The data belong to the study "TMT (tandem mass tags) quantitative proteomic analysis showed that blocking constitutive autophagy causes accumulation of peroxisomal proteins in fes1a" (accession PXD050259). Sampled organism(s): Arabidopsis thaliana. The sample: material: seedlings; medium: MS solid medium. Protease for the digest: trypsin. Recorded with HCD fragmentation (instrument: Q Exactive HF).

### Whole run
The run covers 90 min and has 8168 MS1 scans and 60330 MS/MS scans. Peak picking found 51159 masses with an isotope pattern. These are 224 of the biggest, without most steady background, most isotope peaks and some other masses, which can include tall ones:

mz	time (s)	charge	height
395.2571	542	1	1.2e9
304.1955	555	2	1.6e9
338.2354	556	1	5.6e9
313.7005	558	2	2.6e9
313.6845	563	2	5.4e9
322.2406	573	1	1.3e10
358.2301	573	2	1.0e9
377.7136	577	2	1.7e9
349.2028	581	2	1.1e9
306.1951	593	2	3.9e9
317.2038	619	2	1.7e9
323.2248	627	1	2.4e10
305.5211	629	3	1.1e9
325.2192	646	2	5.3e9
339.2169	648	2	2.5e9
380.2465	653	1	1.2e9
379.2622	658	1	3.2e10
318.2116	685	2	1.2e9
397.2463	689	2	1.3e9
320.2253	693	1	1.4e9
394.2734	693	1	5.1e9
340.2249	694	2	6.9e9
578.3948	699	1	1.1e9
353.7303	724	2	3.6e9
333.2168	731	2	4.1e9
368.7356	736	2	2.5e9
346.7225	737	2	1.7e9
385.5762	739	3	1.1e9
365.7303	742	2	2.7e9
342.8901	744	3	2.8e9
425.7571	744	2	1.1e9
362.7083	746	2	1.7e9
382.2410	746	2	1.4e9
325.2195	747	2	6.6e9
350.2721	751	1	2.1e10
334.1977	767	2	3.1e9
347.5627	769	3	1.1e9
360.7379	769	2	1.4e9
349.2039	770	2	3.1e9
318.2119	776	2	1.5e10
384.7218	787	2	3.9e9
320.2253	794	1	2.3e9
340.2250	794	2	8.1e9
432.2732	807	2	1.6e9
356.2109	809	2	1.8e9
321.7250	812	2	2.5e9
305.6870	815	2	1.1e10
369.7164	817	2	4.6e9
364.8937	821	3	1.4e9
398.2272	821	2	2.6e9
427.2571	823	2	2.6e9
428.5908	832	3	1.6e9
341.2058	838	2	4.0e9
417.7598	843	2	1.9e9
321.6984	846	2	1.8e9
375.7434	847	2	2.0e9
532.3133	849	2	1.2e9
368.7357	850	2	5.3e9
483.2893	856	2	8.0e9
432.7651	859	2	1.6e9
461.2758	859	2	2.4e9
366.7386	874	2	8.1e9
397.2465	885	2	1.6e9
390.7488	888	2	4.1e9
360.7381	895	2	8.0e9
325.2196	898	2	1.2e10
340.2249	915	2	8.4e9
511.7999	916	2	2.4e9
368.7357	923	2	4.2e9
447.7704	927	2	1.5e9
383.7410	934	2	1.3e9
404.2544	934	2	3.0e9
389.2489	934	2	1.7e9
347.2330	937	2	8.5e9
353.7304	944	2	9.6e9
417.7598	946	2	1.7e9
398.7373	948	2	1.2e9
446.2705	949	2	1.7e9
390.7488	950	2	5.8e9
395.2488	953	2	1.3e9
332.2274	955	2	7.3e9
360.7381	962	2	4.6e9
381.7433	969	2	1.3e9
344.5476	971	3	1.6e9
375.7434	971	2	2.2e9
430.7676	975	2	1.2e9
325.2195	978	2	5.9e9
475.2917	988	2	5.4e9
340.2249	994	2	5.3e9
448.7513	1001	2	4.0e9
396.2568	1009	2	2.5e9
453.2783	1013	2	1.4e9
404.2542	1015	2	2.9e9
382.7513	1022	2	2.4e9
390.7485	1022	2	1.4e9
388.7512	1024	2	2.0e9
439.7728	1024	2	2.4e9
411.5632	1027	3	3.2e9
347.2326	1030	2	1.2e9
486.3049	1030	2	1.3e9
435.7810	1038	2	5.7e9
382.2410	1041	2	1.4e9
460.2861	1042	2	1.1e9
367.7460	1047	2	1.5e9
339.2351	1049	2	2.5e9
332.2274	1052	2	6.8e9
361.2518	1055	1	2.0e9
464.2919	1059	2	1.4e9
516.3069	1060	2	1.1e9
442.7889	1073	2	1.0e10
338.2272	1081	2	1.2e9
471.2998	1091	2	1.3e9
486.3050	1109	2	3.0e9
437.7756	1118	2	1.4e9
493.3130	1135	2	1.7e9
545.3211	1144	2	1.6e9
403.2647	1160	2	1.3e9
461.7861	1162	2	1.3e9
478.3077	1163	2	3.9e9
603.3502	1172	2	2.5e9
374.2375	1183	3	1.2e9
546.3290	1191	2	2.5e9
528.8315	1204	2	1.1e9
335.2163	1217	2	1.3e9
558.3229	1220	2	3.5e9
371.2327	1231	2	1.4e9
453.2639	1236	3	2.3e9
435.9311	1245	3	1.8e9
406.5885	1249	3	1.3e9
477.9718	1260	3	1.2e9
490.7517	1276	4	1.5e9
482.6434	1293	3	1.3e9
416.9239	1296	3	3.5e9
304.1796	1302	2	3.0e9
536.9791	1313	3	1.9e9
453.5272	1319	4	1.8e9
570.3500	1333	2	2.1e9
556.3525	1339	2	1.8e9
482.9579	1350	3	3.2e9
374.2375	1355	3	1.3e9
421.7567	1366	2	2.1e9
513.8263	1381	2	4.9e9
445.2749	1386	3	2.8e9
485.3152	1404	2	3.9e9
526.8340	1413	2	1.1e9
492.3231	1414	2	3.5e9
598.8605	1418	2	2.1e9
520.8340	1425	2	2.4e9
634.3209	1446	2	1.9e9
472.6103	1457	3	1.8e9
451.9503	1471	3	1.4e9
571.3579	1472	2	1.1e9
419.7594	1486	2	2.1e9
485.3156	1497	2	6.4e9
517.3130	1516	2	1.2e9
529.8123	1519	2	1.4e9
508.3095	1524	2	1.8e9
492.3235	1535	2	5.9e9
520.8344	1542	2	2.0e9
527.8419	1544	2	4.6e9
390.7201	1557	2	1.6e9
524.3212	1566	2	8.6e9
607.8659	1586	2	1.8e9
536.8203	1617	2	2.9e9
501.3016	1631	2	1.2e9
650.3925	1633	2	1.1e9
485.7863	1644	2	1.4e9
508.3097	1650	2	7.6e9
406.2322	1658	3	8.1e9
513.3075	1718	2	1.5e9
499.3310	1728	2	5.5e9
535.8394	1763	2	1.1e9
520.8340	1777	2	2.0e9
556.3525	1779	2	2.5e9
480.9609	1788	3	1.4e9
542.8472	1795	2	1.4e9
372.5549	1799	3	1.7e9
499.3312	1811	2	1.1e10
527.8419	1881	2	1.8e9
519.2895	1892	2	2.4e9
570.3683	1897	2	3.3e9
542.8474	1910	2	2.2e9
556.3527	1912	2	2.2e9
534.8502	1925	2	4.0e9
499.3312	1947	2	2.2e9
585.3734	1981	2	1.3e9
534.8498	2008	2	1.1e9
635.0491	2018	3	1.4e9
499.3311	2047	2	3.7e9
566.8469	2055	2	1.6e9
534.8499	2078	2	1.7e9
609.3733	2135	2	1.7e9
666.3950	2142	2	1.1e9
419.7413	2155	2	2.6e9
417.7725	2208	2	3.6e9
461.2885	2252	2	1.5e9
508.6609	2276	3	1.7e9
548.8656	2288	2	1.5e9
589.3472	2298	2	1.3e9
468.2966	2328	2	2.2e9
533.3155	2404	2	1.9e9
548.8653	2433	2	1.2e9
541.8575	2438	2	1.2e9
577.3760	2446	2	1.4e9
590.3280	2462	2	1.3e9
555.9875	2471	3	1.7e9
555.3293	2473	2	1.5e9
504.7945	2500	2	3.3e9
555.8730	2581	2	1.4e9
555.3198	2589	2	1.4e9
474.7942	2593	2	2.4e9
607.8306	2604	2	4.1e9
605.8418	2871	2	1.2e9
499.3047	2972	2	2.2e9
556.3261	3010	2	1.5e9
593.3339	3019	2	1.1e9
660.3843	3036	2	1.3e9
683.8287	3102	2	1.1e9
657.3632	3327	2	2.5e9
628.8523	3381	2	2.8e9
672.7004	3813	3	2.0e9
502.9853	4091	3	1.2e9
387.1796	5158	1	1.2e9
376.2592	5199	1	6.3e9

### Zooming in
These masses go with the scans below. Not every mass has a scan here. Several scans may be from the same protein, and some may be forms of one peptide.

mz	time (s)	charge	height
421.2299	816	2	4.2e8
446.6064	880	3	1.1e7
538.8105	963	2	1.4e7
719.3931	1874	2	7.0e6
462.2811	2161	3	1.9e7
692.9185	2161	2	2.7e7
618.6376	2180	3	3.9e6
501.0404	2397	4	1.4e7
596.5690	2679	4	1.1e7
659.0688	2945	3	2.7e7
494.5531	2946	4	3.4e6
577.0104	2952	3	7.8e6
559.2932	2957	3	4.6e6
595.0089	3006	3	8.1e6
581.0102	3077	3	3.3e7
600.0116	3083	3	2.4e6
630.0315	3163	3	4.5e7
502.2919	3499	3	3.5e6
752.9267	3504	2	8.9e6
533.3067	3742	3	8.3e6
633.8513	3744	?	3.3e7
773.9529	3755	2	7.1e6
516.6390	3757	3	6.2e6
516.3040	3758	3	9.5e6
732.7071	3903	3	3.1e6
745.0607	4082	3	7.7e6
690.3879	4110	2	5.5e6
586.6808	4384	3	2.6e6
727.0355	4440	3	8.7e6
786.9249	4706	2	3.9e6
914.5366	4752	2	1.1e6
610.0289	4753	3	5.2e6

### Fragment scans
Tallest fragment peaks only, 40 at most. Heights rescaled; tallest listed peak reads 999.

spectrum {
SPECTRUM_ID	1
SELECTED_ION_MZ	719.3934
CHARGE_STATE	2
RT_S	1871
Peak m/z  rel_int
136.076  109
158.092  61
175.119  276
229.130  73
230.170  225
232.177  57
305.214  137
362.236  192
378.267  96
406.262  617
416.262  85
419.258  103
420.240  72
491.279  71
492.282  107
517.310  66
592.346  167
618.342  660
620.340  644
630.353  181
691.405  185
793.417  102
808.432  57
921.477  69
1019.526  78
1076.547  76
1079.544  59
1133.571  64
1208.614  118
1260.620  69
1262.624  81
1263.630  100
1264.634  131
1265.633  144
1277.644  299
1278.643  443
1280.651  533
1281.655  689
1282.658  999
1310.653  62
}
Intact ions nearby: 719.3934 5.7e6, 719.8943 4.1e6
Candidates:
1) [TMTpro]-GGPNYQTGLAR - 0.99
Protein: ATP-citrate synthase alpha chain protein 3 (ACLA-3, O80526)
What each peak is:
m/z 175.119: y1
m/z 416.262: y4
m/z 517.310: y5
m/z 808.432: y7
m/z 1019.526: y9
m/z 1076.547: y10
m/z 362.236: b1
m/z 419.258: b2
m/z 630.353: b4
m/z 793.417: b5
m/z 921.477: b6
m/z 1079.544: b8
m/z 158.092: y1-17
m/z 229.130: y2-17
m/z 136.076: Imm-Y
m/z 305.214: tag ion

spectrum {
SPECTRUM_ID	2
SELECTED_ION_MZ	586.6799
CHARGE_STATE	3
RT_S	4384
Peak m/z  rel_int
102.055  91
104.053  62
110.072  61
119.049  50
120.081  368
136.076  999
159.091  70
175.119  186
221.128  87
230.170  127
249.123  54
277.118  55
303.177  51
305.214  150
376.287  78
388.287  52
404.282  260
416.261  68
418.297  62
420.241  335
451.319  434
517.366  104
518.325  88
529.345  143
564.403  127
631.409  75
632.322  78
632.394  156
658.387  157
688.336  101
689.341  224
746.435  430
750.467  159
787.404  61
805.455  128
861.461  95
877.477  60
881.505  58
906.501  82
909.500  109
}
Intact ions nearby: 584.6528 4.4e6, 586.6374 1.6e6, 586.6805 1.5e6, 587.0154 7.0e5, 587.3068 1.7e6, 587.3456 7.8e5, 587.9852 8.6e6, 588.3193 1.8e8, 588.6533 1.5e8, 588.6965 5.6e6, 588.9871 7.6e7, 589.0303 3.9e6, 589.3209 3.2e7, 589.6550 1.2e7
Candidates:
1) [TMTpro]-VIDNYVGEIK[TMTpro] - 0.99
Protein: KIN17-like protein (KIN17, Q9ZVU5)
What each peak is:
m/z 451.319: y1
m/z 564.403: y2
m/z 750.467: y4
m/z 404.282: b1
m/z 517.366: b2
m/z 632.394: b3
m/z 746.435: b4
m/z 909.500: b5
m/z 416.261: y5-18^2+
m/z 376.287: a1
m/z 881.505: a5
m/z 102.055: Imm-E
m/z 136.076: Imm-Y
m/z 305.214: tag ion
Probably co-isolated: [TMTpro]-DPDGYTFELIQR, charge 3, m/z 586.64; its peaks: y1 175.119, y2 303.177, y4 529.345, b3 632.322, y5 658.387, b4 689.341, y6 805.455, y7 906.501

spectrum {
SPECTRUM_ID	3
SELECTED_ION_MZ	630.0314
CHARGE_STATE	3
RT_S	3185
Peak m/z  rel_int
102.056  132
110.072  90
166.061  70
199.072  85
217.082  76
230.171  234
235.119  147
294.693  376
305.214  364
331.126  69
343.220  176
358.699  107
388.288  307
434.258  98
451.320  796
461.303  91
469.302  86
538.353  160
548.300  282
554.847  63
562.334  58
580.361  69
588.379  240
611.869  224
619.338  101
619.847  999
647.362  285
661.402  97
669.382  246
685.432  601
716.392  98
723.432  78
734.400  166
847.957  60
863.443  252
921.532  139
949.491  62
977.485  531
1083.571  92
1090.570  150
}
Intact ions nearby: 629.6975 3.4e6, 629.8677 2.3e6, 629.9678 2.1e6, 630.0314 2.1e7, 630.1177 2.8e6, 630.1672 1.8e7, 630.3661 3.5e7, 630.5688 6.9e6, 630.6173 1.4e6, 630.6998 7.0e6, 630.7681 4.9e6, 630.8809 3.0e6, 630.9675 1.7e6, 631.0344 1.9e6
Candidates:
1) [TMTpro]-ENVSENLIPHK[TMTpro] - 0.99
Protein: Glucose-6-phosphate isomerase, cytosolic (PGIC, P34795)
What each peak is:
m/z 451.320: y1
m/z 588.379: y2
m/z 294.693: y2^2+
m/z 685.432: y3
m/z 343.220: y3^2+
m/z 434.258: b1
m/z 548.300: b2
m/z 647.362: b3
m/z 734.400: b4
m/z 863.443: b5
m/z 977.485: b6
m/z 1090.570: b7
m/z 716.392: b4-18
m/z 949.491: a6
m/z 199.072: internal-SE-18
m/z 217.082: internal-SE
m/z 235.119: internal-PH
m/z 331.126: internal-SEN
m/z 102.056: Imm-E
m/z 110.072: Imm-H
m/z 305.214: tag ion

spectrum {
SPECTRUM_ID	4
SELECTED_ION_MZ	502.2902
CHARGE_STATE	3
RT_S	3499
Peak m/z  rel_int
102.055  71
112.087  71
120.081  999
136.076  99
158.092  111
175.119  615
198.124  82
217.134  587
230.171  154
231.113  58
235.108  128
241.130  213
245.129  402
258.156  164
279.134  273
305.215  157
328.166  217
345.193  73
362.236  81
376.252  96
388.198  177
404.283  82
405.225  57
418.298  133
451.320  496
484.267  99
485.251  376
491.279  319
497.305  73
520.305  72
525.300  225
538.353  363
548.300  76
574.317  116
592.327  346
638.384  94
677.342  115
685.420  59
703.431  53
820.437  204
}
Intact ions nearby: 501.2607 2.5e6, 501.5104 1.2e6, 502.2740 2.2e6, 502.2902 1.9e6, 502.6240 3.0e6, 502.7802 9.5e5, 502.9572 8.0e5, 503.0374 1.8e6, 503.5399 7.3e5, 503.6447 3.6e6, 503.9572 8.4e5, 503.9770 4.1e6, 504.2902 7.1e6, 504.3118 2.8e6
Candidates:
1) [TMTpro]-ADTLDFSK[TMTpro] - 0.99
Protein: hypothetical protein (AT9943_LOCUS14375, A0A7G2EX61)
What each peak is:
m/z 451.320: y1
m/z 538.353: y2
m/z 685.420: y3
m/z 376.252: b1
m/z 491.279: b2
m/z 592.327: b3
m/z 820.437: b5
m/z 574.317: b3-18
m/z 120.081: Imm-F
m/z 305.215: tag ion

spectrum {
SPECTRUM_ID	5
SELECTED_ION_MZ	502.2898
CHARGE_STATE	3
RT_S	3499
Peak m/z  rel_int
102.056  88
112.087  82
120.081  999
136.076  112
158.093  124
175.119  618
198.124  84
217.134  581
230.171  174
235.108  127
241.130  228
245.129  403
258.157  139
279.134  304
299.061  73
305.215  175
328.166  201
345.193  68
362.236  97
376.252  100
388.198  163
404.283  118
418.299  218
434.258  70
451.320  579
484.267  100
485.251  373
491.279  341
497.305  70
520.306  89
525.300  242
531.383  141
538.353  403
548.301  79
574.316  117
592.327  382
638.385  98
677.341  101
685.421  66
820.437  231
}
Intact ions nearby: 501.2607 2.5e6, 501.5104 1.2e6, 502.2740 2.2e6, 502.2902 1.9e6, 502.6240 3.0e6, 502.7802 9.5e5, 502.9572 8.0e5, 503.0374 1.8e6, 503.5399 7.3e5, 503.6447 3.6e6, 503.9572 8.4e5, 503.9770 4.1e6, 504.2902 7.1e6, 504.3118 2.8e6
The same precursor as scan 4 and at about the same time. Recurring here: that scan's b1, b2, b3, b5, y1, y2 and y3.
Candidates:
1) [TMTpro]-ADTLDFSK[TMTpro] - 0.99
Protein: hypothetical protein (AT9943_LOCUS14375, A0A7G2EX61)
What each peak is:
m/z 451.320: y1
m/z 538.353: y2
m/z 685.421: y3
m/z 376.252: b1
m/z 491.279: b2
m/z 592.327: b3
m/z 820.437: b5
m/z 574.316: b3-18
m/z 120.081: Imm-F
m/z 305.215: tag ion

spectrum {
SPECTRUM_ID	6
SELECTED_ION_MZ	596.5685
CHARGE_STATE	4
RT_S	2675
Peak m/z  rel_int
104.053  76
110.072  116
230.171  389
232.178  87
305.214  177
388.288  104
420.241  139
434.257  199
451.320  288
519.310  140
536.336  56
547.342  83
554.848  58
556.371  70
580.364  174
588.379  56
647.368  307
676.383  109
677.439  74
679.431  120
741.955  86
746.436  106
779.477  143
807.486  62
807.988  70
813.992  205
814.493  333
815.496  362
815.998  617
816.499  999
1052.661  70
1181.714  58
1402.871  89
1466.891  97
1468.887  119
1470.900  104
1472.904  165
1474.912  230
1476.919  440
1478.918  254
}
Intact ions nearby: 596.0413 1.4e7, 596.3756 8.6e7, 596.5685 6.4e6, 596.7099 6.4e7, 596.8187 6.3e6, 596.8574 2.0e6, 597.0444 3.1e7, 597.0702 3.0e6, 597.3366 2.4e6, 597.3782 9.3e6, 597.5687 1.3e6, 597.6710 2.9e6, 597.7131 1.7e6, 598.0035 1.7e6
Candidates:
1) [TMTpro]-DVQVMNEGPGHVPMHK[TMTpro] - 0.90
Protein: Phosphomethylpyrimidine synthase, chloroplastic (THIC, O82392)
What each peak is:
m/z 451.320: y1
m/z 588.379: y2
m/z 420.241: b1
m/z 519.310: b2
m/z 647.368: b3
m/z 746.436: b4
m/z 104.053: Imm-M
m/z 110.072: Imm-H
m/z 305.214: tag ion

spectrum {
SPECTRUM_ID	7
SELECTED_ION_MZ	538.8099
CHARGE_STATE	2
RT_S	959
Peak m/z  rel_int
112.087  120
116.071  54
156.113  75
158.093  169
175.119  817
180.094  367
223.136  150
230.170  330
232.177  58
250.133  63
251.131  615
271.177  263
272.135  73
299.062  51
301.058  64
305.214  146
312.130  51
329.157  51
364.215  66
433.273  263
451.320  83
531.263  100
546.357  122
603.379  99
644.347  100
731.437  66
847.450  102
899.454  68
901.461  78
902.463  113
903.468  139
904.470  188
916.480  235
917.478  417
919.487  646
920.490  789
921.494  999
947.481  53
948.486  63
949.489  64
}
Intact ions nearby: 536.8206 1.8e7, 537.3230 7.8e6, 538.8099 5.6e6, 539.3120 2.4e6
Candidates:
1) [TMTpro]-QIGQGNR - 0.98
Protein: External alternative NAD(P)H-ubiquinone oxidoreductase B2, mitochondrial (NDB2, Q94BV7) (or a close relative)
What each peak is:
m/z 175.119: y1
m/z 531.263: y5
m/z 644.347: y6
m/z 433.273: b1
m/z 546.357: b2
m/z 603.379: b3
m/z 731.437: b4
m/z 158.093: y1-17
m/z 272.135: y2-17
m/z 329.157: y3-17
m/z 112.087: Imm-R-17
m/z 305.214: tag ion

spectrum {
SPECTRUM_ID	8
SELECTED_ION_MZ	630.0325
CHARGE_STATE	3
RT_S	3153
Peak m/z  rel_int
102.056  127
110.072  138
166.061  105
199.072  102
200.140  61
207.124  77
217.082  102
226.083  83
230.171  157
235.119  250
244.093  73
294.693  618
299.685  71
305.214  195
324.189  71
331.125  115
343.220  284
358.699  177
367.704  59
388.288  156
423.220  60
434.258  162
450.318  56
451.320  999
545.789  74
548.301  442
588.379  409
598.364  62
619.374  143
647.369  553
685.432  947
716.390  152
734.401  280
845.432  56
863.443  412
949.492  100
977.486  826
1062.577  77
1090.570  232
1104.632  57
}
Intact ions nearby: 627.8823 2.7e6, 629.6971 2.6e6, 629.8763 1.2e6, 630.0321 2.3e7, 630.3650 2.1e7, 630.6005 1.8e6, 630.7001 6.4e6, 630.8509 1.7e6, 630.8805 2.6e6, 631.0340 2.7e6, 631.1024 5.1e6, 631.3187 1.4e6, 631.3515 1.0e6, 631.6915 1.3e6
The same precursor as scan 3. Recurring here: that scan's b5, b6, b7, y1, y2, y2^2+, y3 and y3^2+.
Candidates:
1) [TMTpro]-ENVSENLIPHK[TMTpro] - 0.99
Protein: Glucose-6-phosphate isomerase, cytosolic (PGIC, P34795)
What each peak is:
m/z 451.320: y1
m/z 588.379: y2
m/z 294.693: y2^2+
m/z 685.432: y3
m/z 343.220: y3^2+
m/z 434.258: b1
m/z 548.301: b2
m/z 647.369: b3
m/z 734.401: b4
m/z 863.443: b5
m/z 977.486: b6
m/z 1090.570: b7
m/z 716.390: b4-18
m/z 845.432: b5-18
m/z 619.374: a3
m/z 949.492: a6
m/z 1062.577: a7
m/z 199.072: internal-SE-18
m/z 207.124: internal-PH-28
m/z 217.082: internal-SE
m/z 226.083: internal-EN-18
m/z 235.119: internal-PH
m/z 244.093: internal-EN
m/z 331.125: internal-SEN
m/z 102.056: Imm-E
m/z 110.072: Imm-H
m/z 305.214: tag ion

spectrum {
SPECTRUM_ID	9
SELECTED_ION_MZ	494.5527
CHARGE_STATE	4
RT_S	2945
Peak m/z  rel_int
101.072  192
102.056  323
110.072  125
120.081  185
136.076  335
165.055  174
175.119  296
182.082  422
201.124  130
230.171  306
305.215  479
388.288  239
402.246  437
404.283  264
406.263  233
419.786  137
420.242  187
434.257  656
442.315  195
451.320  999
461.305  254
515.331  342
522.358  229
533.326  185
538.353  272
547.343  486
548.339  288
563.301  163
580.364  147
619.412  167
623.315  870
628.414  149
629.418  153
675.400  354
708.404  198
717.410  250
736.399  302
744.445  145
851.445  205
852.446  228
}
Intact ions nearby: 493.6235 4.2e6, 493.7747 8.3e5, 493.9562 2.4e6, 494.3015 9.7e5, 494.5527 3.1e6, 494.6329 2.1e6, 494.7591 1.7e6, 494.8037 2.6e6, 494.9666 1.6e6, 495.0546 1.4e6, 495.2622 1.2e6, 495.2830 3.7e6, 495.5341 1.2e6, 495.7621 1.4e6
Candidates:
1) [TMTpro]-EESESLLK[TMTpro]K[TMTpro] - 0.98
Protein: hypothetical protein (AT9943_LOCUS14375, A0A7G2EX61)
What each peak is:
m/z 451.320: y1
m/z 442.315: y2^2+
m/z 434.257: b1
m/z 563.301: b2
m/z 406.263: a1
m/z 102.056: Imm-E
m/z 305.215: tag ion

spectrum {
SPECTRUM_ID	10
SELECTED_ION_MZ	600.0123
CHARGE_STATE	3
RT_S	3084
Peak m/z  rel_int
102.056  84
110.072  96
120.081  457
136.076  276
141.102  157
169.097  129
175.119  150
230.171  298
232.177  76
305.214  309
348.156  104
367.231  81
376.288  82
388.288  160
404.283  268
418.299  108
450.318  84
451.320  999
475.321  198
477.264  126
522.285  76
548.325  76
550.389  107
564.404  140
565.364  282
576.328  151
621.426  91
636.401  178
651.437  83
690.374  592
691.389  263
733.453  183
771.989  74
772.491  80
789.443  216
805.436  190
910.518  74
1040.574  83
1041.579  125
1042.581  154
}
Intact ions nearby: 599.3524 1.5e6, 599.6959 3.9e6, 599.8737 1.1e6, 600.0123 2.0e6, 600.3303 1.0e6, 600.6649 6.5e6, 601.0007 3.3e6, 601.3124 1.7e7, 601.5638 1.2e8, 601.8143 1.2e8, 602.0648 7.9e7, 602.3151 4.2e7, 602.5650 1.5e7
Candidates:
1) [TMTpro]-DGVNVVSGDSIK[TMTpro] - 0.99
Protein: hypothetical protein (AT9943_LOCUS14375, A0A7G2EX61)
What each peak is:
m/z 451.320: y1
m/z 564.404: y2
m/z 651.437: y3
m/z 910.518: y6
m/z 477.264: b2
m/z 576.328: b3
m/z 690.374: b4
m/z 789.443: b5
m/z 305.214: tag ion

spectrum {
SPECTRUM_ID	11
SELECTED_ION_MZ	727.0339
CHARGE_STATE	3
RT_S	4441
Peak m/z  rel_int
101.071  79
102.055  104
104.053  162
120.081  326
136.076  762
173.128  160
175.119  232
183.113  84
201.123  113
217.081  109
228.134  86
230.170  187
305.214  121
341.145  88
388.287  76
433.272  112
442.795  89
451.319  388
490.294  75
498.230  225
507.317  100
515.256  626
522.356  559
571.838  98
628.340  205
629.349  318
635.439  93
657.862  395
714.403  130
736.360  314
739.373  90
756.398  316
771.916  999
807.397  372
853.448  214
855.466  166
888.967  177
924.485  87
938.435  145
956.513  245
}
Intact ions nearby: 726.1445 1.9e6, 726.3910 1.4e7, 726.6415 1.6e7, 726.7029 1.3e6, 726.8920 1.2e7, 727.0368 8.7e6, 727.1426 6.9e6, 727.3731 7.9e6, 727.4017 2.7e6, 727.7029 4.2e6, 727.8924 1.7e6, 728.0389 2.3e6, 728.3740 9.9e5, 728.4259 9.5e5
Candidates:
1) [TMTpro]-QGMDAMSEEFNIAK[TMTpro] - 0.90
Protein: Phosphomethylpyrimidine synthase, chloroplastic (THIC, O82392)
What each peak is:
m/z 451.319: y1
m/z 522.356: y2
m/z 635.439: y3
m/z 433.272: b1
m/z 490.294: b2
m/z 736.360: b4
m/z 807.397: b5
m/z 938.435: b6
m/z 101.071: Imm-Q
m/z 102.055: Imm-E
m/z 104.053: Imm-M
m/z 120.081: Imm-F
m/z 305.214: tag ion

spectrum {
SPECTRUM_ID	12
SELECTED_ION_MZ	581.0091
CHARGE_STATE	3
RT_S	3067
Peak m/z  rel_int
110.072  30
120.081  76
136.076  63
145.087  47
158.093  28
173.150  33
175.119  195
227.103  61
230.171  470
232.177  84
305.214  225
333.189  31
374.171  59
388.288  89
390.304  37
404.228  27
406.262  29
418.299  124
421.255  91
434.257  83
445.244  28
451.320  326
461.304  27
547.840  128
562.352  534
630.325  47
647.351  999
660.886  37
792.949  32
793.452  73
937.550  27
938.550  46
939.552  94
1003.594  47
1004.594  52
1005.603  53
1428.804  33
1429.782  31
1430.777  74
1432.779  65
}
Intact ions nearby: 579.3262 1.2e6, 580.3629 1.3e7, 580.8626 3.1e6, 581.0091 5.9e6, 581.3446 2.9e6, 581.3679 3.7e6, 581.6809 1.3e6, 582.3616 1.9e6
Candidates:
1) [TMTpro]-EK[TMTpro]LDPEFVR - 0.99
Protein: Phosphomethylpyrimidine synthase, chloroplastic (THIC, O82392)
What each peak is:
m/z 175.119: y1
m/z 421.255: y3
m/z 647.351: y5
m/z 434.257: b1
m/z 547.840: b4^2+
m/z 660.886: b6^2+
m/z 158.093: y1-17
m/z 404.228: y3-17
m/z 630.325: y5-17
m/z 406.262: a1
m/z 374.171: internal-PEF
m/z 120.081: Imm-F
m/z 305.214: tag ion

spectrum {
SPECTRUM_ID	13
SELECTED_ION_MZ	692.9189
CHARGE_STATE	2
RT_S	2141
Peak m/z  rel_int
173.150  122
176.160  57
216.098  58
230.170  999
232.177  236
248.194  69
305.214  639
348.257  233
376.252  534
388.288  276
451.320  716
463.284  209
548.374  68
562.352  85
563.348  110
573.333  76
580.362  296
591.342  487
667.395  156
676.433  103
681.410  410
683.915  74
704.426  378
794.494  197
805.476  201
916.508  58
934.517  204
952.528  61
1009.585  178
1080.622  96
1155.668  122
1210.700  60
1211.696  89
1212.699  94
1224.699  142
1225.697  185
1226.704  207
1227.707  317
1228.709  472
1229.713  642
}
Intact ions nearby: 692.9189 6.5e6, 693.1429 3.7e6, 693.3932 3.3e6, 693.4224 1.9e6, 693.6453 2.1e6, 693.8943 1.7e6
Candidates:
1) [TMTpro]-ASQLTEK[TMTpro] - 0.99
Protein: Glucose-6-phosphate isomerase, cytosolic (PGIC, P34795)
What each peak is:
m/z 451.320: y1
m/z 580.362: y2
m/z 681.410: y3
m/z 794.494: y4
m/z 1009.585: y6
m/z 376.252: b1
m/z 463.284: b2
m/z 591.342: b3
m/z 704.426: b4
m/z 805.476: b5
m/z 934.517: b6
m/z 562.352: y2-18
m/z 573.333: b3-18
m/z 916.508: b6-18
m/z 348.257: a1
m/z 563.348: a3
m/z 676.433: a4
m/z 683.915: precursor-18^2+
m/z 216.098: internal-SQ
m/z 305.214: tag ion

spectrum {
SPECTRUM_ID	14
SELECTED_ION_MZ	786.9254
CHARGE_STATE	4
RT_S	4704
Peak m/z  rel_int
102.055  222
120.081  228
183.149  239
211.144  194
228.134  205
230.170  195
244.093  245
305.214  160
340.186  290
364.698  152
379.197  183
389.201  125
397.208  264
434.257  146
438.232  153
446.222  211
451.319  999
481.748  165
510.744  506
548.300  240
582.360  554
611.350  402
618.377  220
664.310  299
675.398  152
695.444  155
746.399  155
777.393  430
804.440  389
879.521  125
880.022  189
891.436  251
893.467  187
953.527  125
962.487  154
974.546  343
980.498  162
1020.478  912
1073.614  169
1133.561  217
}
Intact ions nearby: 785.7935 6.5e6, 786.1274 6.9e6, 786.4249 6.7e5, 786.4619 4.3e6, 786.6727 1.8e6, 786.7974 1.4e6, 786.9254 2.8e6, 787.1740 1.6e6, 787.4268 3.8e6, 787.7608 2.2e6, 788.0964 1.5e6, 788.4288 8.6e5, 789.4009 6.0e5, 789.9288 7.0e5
Candidates:
1) [TMTpro]-ALGEELGVPLEVYGPEATMTGIC[Carbamidomethyl]K[TMTpro] at M+2 - 0.90
Protein: ATP-citrate synthase alpha chain protein 3 (ACLA-3, O80526)
What each peak is:
m/z 451.319: y1
m/z 611.350: y2
m/z 675.398: b4
m/z 804.440: b5
m/z 974.546: b7
m/z 1073.614: b8
m/z 340.186: internal-PLE
m/z 102.055: Imm-E
m/z 305.214: tag ion

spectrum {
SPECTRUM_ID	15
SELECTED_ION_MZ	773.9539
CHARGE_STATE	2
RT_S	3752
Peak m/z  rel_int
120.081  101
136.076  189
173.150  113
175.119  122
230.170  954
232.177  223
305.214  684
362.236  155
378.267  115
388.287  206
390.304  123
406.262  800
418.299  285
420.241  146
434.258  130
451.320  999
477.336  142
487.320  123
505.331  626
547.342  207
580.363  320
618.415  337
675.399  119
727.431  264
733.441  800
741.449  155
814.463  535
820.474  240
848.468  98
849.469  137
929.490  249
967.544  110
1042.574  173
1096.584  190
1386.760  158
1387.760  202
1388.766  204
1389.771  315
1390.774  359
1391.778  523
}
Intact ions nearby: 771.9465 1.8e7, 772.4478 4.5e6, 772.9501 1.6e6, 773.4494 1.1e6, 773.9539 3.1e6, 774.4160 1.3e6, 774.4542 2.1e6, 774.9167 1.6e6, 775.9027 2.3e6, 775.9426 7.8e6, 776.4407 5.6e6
Candidates:
1) [TMTpro]-TVIDSFEK[TMTpro] - 0.99
Protein: External alternative NAD(P)H-ubiquinone oxidoreductase B2, mitochondrial (NDB2, Q94BV7) (or a close relative)
What each peak is:
m/z 451.320: y1
m/z 580.363: y2
m/z 727.431: y3
m/z 814.463: y4
m/z 929.490: y5
m/z 1042.574: y6
m/z 406.262: b1
m/z 505.331: b2
m/z 618.415: b3
m/z 733.441: b4
m/z 820.474: b5
m/z 967.544: b6
m/z 1096.584: b7
m/z 487.320: b2-18
m/z 378.267: a1
m/z 477.336: a2
m/z 120.081: Imm-F
m/z 305.214: tag ion

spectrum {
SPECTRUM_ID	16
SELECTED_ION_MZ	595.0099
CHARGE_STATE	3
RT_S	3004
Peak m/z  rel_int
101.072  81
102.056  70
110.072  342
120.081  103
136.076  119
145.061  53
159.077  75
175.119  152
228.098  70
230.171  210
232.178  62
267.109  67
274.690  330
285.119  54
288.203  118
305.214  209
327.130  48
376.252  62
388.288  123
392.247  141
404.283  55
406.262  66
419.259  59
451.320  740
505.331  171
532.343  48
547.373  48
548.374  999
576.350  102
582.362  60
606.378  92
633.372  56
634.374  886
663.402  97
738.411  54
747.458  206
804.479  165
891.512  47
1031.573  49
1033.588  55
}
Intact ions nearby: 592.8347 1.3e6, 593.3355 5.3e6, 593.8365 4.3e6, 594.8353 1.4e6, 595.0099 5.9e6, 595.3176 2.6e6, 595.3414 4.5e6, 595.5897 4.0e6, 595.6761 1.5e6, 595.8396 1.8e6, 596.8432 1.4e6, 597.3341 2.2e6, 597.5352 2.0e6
Candidates:
1) [TMTpro]-SLEIGSGTADPK[TMTpro] - 0.99
Protein: hypothetical protein (AT9943_LOCUS14375, A0A7G2EX61)
What each peak is:
m/z 451.320: y1
m/z 548.374: y2
m/z 274.690: y2^2+
m/z 663.402: y3
m/z 392.247: b1
m/z 505.331: b2
m/z 634.374: b3
m/z 747.458: b4
m/z 804.479: b5
m/z 891.512: b6
m/z 1031.573: b8-18
m/z 606.378: a3
m/z 145.061: internal-GS
m/z 159.077: internal-GT
m/z 102.056: Imm-E
m/z 305.214: tag ion

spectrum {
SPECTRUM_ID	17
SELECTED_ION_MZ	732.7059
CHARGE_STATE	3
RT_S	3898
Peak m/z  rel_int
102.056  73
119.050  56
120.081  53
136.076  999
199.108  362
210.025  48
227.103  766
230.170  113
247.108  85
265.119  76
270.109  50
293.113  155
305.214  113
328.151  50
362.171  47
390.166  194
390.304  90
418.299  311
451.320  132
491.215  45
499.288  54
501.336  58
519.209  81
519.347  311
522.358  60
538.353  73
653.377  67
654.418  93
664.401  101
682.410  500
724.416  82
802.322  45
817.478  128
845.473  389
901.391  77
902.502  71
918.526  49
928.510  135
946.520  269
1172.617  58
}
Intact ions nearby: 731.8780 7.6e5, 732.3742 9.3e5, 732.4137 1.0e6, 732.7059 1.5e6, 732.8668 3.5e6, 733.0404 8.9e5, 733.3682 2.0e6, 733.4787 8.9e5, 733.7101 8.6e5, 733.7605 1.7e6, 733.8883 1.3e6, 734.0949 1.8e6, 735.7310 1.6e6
Candidates:
1) [TMTpro]-QGM[Oxidation]DAMSEEFNIAK[TMTpro] at M+1 - 0.20
2) [TMTpro]-QGMDAM[Oxidation]SEEFNIAK[TMTpro] at M+1 - 0.15
Protein: Phosphomethylpyrimidine synthase, chloroplastic (THIC, O82392), if the peptide is right
What each peak is (top candidate):
m/z 451.320: y1
m/z 522.358: y2
m/z 102.056: Imm-E
m/z 120.081: Imm-F
m/z 305.214: tag ion

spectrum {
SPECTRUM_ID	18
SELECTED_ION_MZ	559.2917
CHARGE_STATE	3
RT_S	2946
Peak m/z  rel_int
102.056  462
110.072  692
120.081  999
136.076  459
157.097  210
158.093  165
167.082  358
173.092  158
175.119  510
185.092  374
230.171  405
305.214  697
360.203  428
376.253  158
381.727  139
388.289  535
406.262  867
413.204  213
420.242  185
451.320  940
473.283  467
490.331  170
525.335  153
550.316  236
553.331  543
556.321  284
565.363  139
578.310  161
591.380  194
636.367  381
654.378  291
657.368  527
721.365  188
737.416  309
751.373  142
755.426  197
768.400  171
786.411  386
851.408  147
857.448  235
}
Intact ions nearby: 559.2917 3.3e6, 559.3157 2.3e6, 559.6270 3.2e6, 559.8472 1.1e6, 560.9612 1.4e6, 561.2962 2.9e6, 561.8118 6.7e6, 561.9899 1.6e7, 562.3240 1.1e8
Candidates:
1) [TMTpro]-TFTTAETM[Oxidation]LNAR - 0.99
Protein: Glucose-6-phosphate isomerase, cytosolic (PGIC, P34795)
What each peak is:
m/z 175.119: y1
m/z 360.203: y3
m/z 473.283: y4
m/z 721.365: y6
m/z 406.262: b1
m/z 553.331: b2
m/z 654.378: b3
m/z 755.426: b4
m/z 158.093: y1-17
m/z 556.321: y5-64
m/z 657.368: y6-64
m/z 786.411: y7-64
m/z 857.448: y8-64
m/z 636.367: b3-18
m/z 737.416: b4-18
m/z 525.335: a2
m/z 102.056: Imm-E
m/z 120.081: Imm-F
m/z 305.214: tag ion

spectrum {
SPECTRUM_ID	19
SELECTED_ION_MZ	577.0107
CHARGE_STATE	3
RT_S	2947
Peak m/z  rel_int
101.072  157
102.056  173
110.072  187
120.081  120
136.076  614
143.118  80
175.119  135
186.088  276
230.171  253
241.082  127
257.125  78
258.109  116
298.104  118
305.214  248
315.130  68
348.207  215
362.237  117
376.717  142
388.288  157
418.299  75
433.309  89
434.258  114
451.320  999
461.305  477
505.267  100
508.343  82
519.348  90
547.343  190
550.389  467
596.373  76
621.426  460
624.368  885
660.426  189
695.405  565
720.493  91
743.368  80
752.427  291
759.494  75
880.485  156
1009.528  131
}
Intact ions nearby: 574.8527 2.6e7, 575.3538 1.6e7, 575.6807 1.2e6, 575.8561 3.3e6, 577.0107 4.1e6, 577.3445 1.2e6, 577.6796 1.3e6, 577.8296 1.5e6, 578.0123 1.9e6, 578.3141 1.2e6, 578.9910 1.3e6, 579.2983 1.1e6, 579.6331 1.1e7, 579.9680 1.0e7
Candidates:
1) [TMTpro]-GVYAGQEVAVK[TMTpro] - 0.99
Protein: hypothetical protein (AT9943_LOCUS14375, A0A7G2EX61)
What each peak is:
m/z 451.320: y1
m/z 550.389: y2
m/z 621.426: y3
m/z 720.493: y4
m/z 362.237: b1
m/z 461.305: b2
m/z 624.368: b3
m/z 695.405: b4
m/z 752.427: b5
m/z 880.485: b6
m/z 1009.528: b7
m/z 433.309: a2
m/z 596.373: a3
m/z 186.088: internal-GQ
m/z 257.125: internal-AGQ
m/z 258.109: internal-QE
m/z 315.130: internal-GQE
m/z 101.072: Imm-Q
m/z 102.056: Imm-E
m/z 136.076: Imm-Y
m/z 305.214: tag ion

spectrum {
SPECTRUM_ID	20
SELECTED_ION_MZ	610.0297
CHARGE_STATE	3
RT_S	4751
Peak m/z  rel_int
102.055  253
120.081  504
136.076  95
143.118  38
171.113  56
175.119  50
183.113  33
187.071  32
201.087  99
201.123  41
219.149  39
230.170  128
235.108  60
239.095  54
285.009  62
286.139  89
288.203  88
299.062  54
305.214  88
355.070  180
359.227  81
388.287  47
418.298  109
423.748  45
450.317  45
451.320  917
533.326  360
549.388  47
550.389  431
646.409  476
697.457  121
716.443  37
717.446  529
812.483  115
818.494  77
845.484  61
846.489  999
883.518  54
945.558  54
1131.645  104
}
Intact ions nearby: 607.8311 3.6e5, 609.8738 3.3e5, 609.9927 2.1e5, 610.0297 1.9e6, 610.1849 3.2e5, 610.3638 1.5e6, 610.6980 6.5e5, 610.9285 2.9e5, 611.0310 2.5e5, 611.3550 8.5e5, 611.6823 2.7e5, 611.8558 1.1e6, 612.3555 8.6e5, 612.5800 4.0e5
Candidates:
1) [TMTpro]-LDLAEVADFVK[TMTpro] - 0.99
Protein: ATP-citrate synthase alpha chain protein 3 (ACLA-3, O80526)
What each peak is:
m/z 451.320: y1
m/z 550.389: y2
m/z 697.457: y3
m/z 812.483: y4
m/z 883.518: y5
m/z 418.298: b1
m/z 533.326: b2
m/z 646.409: b3
m/z 717.446: b4
m/z 846.489: b5
m/z 945.558: b6
m/z 818.494: a5
m/z 143.118: internal-VA-28
m/z 171.113: internal-VA
m/z 187.071: internal-AD
m/z 201.087: internal-AE
m/z 286.139: internal-VAD
m/z 102.055: Imm-E
m/z 120.081: Imm-F
m/z 305.214: tag ion

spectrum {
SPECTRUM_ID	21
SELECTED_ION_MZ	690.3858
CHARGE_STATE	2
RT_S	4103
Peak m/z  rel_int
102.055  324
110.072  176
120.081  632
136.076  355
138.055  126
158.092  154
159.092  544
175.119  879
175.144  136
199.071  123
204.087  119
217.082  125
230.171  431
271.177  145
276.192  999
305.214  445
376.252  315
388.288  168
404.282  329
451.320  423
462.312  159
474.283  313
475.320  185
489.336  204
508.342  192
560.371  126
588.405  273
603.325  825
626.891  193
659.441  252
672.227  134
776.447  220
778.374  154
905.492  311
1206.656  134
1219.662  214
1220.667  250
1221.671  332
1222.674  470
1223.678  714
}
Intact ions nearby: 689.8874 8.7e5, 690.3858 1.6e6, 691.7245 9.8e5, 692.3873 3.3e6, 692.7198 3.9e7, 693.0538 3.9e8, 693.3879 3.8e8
Candidates:
1) [TMTpro]-ALATDEWLR at M+1 - 0.99
Protein: External alternative NAD(P)H-ubiquinone oxidoreductase B2, mitochondrial (NDB2, Q94BV7) (or a close relative)
What each peak is:
m/z 175.119: y1
m/z 474.283: y3
m/z 603.325: y4
m/z 376.252: b1
m/z 489.336: b2
m/z 560.371: b3
m/z 776.447: b5
m/z 905.492: b6
m/z 158.092: y1-17
m/z 271.177: y2-17
m/z 102.055: Imm-E
m/z 159.092: Imm-W
m/z 305.214: tag ion

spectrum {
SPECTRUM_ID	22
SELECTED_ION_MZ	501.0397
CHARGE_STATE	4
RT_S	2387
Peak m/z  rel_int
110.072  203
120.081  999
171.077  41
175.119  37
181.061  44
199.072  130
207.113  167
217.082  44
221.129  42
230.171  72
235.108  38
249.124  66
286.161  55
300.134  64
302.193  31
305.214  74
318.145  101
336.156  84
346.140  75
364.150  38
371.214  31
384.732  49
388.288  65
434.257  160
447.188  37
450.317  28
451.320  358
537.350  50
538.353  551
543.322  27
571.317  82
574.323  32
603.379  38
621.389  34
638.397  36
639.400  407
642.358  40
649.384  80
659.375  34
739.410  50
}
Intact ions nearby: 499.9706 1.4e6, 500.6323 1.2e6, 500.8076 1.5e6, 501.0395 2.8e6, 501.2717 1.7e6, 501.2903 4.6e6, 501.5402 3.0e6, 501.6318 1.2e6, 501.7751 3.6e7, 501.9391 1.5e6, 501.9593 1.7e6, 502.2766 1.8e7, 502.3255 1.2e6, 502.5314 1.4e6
Candidates:
1) [TMTpro]-EHLGLPNRDDVK[TMTpro] - 0.99
Protein: Phosphomethylpyrimidine synthase, chloroplastic (THIC, O82392)
What each peak is:
m/z 451.320: y1
m/z 574.323: y7^2+
m/z 659.375: y9^2+
m/z 434.257: b1
m/z 571.317: b2
m/z 286.161: b2^2+
m/z 371.214: b4^2+
m/z 543.322: a2
m/z 110.072: Imm-H
m/z 305.214: tag ion

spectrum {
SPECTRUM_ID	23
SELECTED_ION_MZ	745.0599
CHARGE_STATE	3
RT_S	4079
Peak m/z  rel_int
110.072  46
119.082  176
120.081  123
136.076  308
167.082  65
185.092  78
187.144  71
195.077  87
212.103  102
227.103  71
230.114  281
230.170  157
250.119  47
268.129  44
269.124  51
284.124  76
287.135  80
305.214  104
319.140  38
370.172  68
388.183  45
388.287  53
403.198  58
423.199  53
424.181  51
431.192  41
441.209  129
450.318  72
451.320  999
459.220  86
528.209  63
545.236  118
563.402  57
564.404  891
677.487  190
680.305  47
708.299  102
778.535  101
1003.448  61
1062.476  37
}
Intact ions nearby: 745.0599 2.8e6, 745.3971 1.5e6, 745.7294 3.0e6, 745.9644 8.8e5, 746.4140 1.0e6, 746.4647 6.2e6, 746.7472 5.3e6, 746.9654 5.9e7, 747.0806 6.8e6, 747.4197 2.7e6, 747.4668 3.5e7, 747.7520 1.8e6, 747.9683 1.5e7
Candidates:
1) TQGTAPEGFNYSTTTLLK[TMTpro] - 0.99
Protein: Glucose-6-phosphate isomerase, cytosolic (PGIC, P34795)
What each peak is:
m/z 451.320: y1
m/z 564.404: y2
m/z 677.487: y3
m/z 778.535: y4
m/z 230.114: b2
m/z 287.135: b3
m/z 388.183: b4
m/z 459.220: b5
m/z 1003.448: b10
m/z 212.103: b2-18
m/z 269.124: b3-18
m/z 370.172: b4-18
m/z 441.209: b5-18
m/z 227.103: internal-PE
m/z 284.124: internal-PEG
m/z 319.140: internal-GFN
m/z 431.192: internal-PEGF
m/z 545.236: internal-PEGFN
m/z 708.299: internal-PEGFNY
m/z 120.081: Imm-F
m/z 136.076: Imm-Y
m/z 305.214: tag ion

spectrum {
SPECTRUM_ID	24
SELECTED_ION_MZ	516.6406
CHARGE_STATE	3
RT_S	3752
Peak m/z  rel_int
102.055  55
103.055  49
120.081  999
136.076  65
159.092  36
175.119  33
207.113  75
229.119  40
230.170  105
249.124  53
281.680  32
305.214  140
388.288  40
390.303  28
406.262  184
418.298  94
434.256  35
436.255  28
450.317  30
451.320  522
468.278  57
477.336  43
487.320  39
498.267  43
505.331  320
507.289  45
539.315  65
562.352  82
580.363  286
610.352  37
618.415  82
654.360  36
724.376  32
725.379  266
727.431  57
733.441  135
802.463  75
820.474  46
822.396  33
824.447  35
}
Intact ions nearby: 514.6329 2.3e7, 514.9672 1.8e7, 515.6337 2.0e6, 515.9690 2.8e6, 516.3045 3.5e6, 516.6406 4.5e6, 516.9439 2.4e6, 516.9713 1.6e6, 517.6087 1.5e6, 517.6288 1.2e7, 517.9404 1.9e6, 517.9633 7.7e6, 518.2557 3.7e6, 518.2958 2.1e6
Candidates:
1) [TMTpro]-TVIDSFEK[TMTpro] at M+1 - 0.99
Protein: External alternative NAD(P)H-ubiquinone oxidoreductase B2, mitochondrial (NDB2, Q94BV7) (or a close relative)
What each peak is:
m/z 451.320: y1
m/z 580.363: y2
m/z 727.431: y3
m/z 406.262: b1
m/z 505.331: b2
m/z 618.415: b3
m/z 733.441: b4
m/z 820.474: b5
m/z 562.352: y2-18
m/z 281.680: y2-18^2+
m/z 487.320: b2-18
m/z 802.463: b5-18
m/z 477.336: a2
m/z 229.119: internal-ID
m/z 102.055: Imm-E
m/z 120.081: Imm-F
m/z 305.214: tag ion

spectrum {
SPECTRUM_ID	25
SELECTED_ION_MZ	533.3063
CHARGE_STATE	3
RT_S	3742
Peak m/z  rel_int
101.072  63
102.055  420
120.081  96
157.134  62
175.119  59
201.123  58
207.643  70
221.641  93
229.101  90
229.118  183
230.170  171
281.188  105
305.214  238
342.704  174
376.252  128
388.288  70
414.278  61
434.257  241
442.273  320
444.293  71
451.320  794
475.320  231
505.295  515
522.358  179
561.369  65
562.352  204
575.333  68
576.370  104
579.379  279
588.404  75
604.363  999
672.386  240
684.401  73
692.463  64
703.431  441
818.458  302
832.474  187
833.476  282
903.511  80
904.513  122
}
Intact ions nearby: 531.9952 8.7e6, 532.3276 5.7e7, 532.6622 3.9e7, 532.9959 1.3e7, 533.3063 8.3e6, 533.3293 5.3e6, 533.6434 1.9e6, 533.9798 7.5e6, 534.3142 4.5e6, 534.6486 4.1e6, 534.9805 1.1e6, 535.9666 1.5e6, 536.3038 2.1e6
Candidates:
1) [TMTpro]-HLELEPMIVGR - 0.90
Protein: Phosphomethylpyrimidine synthase, chloroplastic (THIC, O82392)
What each peak is:
m/z 175.119: y1
m/z 444.293: y4
m/z 575.333: y5
m/z 672.386: y6
m/z 442.273: b1
m/z 221.641: b1^2+
m/z 684.401: b3
m/z 342.704: b3^2+
m/z 414.278: a1
m/z 102.055: Imm-E
m/z 305.214: tag ion

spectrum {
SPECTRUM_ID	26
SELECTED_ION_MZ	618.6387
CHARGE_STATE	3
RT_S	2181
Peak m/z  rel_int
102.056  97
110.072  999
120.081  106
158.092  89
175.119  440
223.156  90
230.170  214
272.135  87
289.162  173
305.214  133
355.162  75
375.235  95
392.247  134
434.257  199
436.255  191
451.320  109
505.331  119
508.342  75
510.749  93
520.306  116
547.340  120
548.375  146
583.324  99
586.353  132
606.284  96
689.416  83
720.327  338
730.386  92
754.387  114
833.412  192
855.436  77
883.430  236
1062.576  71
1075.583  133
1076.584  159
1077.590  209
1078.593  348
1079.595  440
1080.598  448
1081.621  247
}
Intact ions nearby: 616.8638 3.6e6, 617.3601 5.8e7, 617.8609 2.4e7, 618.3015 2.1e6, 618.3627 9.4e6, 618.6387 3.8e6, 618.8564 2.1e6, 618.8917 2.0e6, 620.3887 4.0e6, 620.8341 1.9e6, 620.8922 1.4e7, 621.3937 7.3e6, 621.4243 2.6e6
Candidates:
1) [TMTpro]-MFNGEHINSTENR at M+1 - 0.99
Protein: Glucose-6-phosphate isomerase, cytosolic (PGIC, P34795)
What each peak is:
m/z 175.119: y1
m/z 289.162: y2
m/z 606.284: y5
m/z 720.327: y6
m/z 833.412: y7
m/z 436.255: b1
m/z 583.324: b2
m/z 754.387: b4
m/z 883.430: b5
m/z 510.749: b6^2+
m/z 158.092: y1-17
m/z 272.135: y2-17
m/z 855.436: a5
m/z 102.056: Imm-E
m/z 110.072: Imm-H
m/z 120.081: Imm-F
m/z 305.214: tag ion

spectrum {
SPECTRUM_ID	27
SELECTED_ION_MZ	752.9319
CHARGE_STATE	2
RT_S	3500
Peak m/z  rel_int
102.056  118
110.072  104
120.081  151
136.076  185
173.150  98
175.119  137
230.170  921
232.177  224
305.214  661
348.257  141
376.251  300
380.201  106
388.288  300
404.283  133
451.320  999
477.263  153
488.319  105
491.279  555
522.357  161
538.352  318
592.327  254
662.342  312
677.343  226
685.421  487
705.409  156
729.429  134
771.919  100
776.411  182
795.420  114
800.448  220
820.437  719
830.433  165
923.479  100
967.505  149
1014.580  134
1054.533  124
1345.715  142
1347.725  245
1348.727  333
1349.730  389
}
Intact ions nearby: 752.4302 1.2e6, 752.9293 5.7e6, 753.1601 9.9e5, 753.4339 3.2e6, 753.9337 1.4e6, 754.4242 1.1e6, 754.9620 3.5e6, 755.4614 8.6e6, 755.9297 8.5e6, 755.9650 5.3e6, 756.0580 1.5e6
The same neutral mass as scan 4, in a different charge state and at about the same time. Recurring here: that scan's b1, b2, b3, b5, y1, y2 and y3.
Candidates:
1) [TMTpro]-ADTLDFSK[TMTpro] - 0.99
Protein: hypothetical protein (AT9943_LOCUS14375, A0A7G2EX61)
What each peak is:
m/z 451.320: y1
m/z 538.352: y2
m/z 685.421: y3
m/z 800.448: y4
m/z 1014.580: y6
m/z 376.251: b1
m/z 491.279: b2
m/z 592.327: b3
m/z 705.409: b4
m/z 820.437: b5
m/z 967.505: b6
m/z 1054.533: b7
m/z 348.257: a1
m/z 120.081: Imm-F
m/z 305.214: tag ion

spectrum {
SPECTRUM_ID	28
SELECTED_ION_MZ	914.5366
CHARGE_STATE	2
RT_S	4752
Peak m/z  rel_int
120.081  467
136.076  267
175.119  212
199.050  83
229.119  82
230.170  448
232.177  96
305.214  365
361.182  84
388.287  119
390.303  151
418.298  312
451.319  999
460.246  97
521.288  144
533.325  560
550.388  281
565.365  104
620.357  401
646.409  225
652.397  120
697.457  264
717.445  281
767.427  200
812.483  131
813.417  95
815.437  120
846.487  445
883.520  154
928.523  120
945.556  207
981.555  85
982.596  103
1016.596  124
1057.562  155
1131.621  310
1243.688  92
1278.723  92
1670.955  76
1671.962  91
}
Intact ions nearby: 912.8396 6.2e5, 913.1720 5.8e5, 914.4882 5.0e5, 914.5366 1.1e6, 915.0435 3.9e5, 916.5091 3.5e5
Same neutral mass as scan 20, at another charge and at about the same time. The peaks in common include that scan's b4, b5, b6, y1, y2, y3, y4 and y5.
Candidates:
1) [TMTpro]-LDLAEVADFVK[TMTpro] - 0.99
Protein: ATP-citrate synthase alpha chain protein 3 (ACLA-3, O80526)
What each peak is:
m/z 451.319: y1
m/z 550.388: y2
m/z 697.457: y3
m/z 812.483: y4
m/z 883.520: y5
m/z 982.596: y6
m/z 418.298: b1
m/z 533.325: b2
m/z 646.409: b3
m/z 717.445: b4
m/z 846.487: b5
m/z 945.556: b6
m/z 1016.596: b7
m/z 1131.621: b8
m/z 1278.723: y9-17
m/z 390.303: a1
m/z 229.119: internal-DL
m/z 120.081: Imm-F
m/z 305.214: tag ion

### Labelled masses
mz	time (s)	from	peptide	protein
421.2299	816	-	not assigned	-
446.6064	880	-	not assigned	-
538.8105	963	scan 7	[TMTpro]-QIGQGNR	NDB2 (or a close relative)
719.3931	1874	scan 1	[TMTpro]-GGPNYQTGLAR	ACLA-3
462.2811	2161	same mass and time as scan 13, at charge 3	[TMTpro]-ASQLTEK[TMTpro]	PGIC
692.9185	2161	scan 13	[TMTpro]-ASQLTEK[TMTpro]	PGIC
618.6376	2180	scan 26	[TMTpro]-MFNGEHINSTENR at M+1	PGIC
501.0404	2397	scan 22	[TMTpro]-EHLGLPNRDDVK[TMTpro]	THIC
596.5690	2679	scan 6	[TMTpro]-DVQVMNEGPGHVPMHK[TMTpro]	THIC
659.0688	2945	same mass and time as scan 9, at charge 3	[TMTpro]-EESESLLK[TMTpro]K[TMTpro]	hypothetical protein (A0A7G2EX61)
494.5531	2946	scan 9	[TMTpro]-EESESLLK[TMTpro]K[TMTpro]	hypothetical protein (A0A7G2EX61)
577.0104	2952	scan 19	[TMTpro]-GVYAGQEVAVK[TMTpro]	hypothetical protein (A0A7G2EX61)
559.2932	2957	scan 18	[TMTpro]-TFTTAETM[Oxidation]LNAR	PGIC
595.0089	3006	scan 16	[TMTpro]-SLEIGSGTADPK[TMTpro]	hypothetical protein (A0A7G2EX61)
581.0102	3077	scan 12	[TMTpro]-EK[TMTpro]LDPEFVR	THIC
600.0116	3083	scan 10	[TMTpro]-DGVNVVSGDSIK[TMTpro]	hypothetical protein (A0A7G2EX61)
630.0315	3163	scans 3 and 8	[TMTpro]-ENVSENLIPHK[TMTpro]	PGIC
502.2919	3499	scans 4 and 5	[TMTpro]-ADTLDFSK[TMTpro]	hypothetical protein (A0A7G2EX61)
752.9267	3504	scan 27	[TMTpro]-ADTLDFSK[TMTpro]	hypothetical protein (A0A7G2EX61)
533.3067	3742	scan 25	[TMTpro]-HLELEPMIVGR	THIC
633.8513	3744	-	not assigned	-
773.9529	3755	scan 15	[TMTpro]-TVIDSFEK[TMTpro]	NDB2 (or a close relative)
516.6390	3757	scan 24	[TMTpro]-TVIDSFEK[TMTpro] at M+1	NDB2 (or a close relative)
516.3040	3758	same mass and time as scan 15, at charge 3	[TMTpro]-TVIDSFEK[TMTpro]	NDB2 (or a close relative)
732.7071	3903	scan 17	[TMTpro]-QGM[Oxidation]DAMSEEFNIAK[TMTpro] at M+1 (only a guess)	THIC, if the peptide is right
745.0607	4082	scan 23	TQGTAPEGFNYSTTTLLK[TMTpro]	PGIC
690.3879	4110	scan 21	[TMTpro]-ALATDEWLR at M+1	NDB2 (or a close relative)
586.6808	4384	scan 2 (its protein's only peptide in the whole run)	[TMTpro]-VIDNYVGEIK[TMTpro]	KIN17 (rests on one peptide)
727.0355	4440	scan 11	[TMTpro]-QGMDAMSEEFNIAK[TMTpro]	THIC
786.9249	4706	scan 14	[TMTpro]-ALGEELGVPLEVYGPEATMTGIC[Carbamidomethyl]K[TMTpro] at M+2	ACLA-3
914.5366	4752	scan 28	[TMTpro]-LDLAEVADFVK[TMTpro]	ACLA-3
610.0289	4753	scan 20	[TMTpro]-LDLAEVADFVK[TMTpro]	ACLA-3

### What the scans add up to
- Scans 1, 14, 20 and 28: 3 peptides of ATP-citrate synthase alpha chain protein 3 (ACLA-3, O80526). These scans cover residues 76-86, 377-387 and 390-413 of its 424 residues.
- Scans 3, 8, 13, 18, 23 and 26: 5 peptides of Glucose-6-phosphate isomerase, cytosolic (PGIC, P34795). These scans cover residues 72-78, 82-94, 215-226, 454-464 and 532-549 of its 560 residues.
- Scans 4, 5, 9, 10, 16, 19 and 27: 5 peptides of hypothetical protein (AT9943_LOCUS14375, A0A7G2EX61). These scans cover residues 11-22, 39-46, 100-110, 504-512 and 630-641 of its 748 residues.
- Scans 6, 11, 12, 22 and 25: 5 peptides of Phosphomethylpyrimidine synthase, chloroplastic (THIC, O82392). These scans cover residues 185-193, 209-219, 416-431, 489-500 and 604-617 of its 644 residues. Scan 17 may belong here too.
- Scans 7, 15, 21 and 24: 3 peptides of External alternative NAD(P)H-ubiquinone oxidoreductase B2, mitochondrial (NDB2, Q94BV7). These scans cover residues 201-208, 343-349 and 351-359 of its 582 residues. Each could also come from a close relative.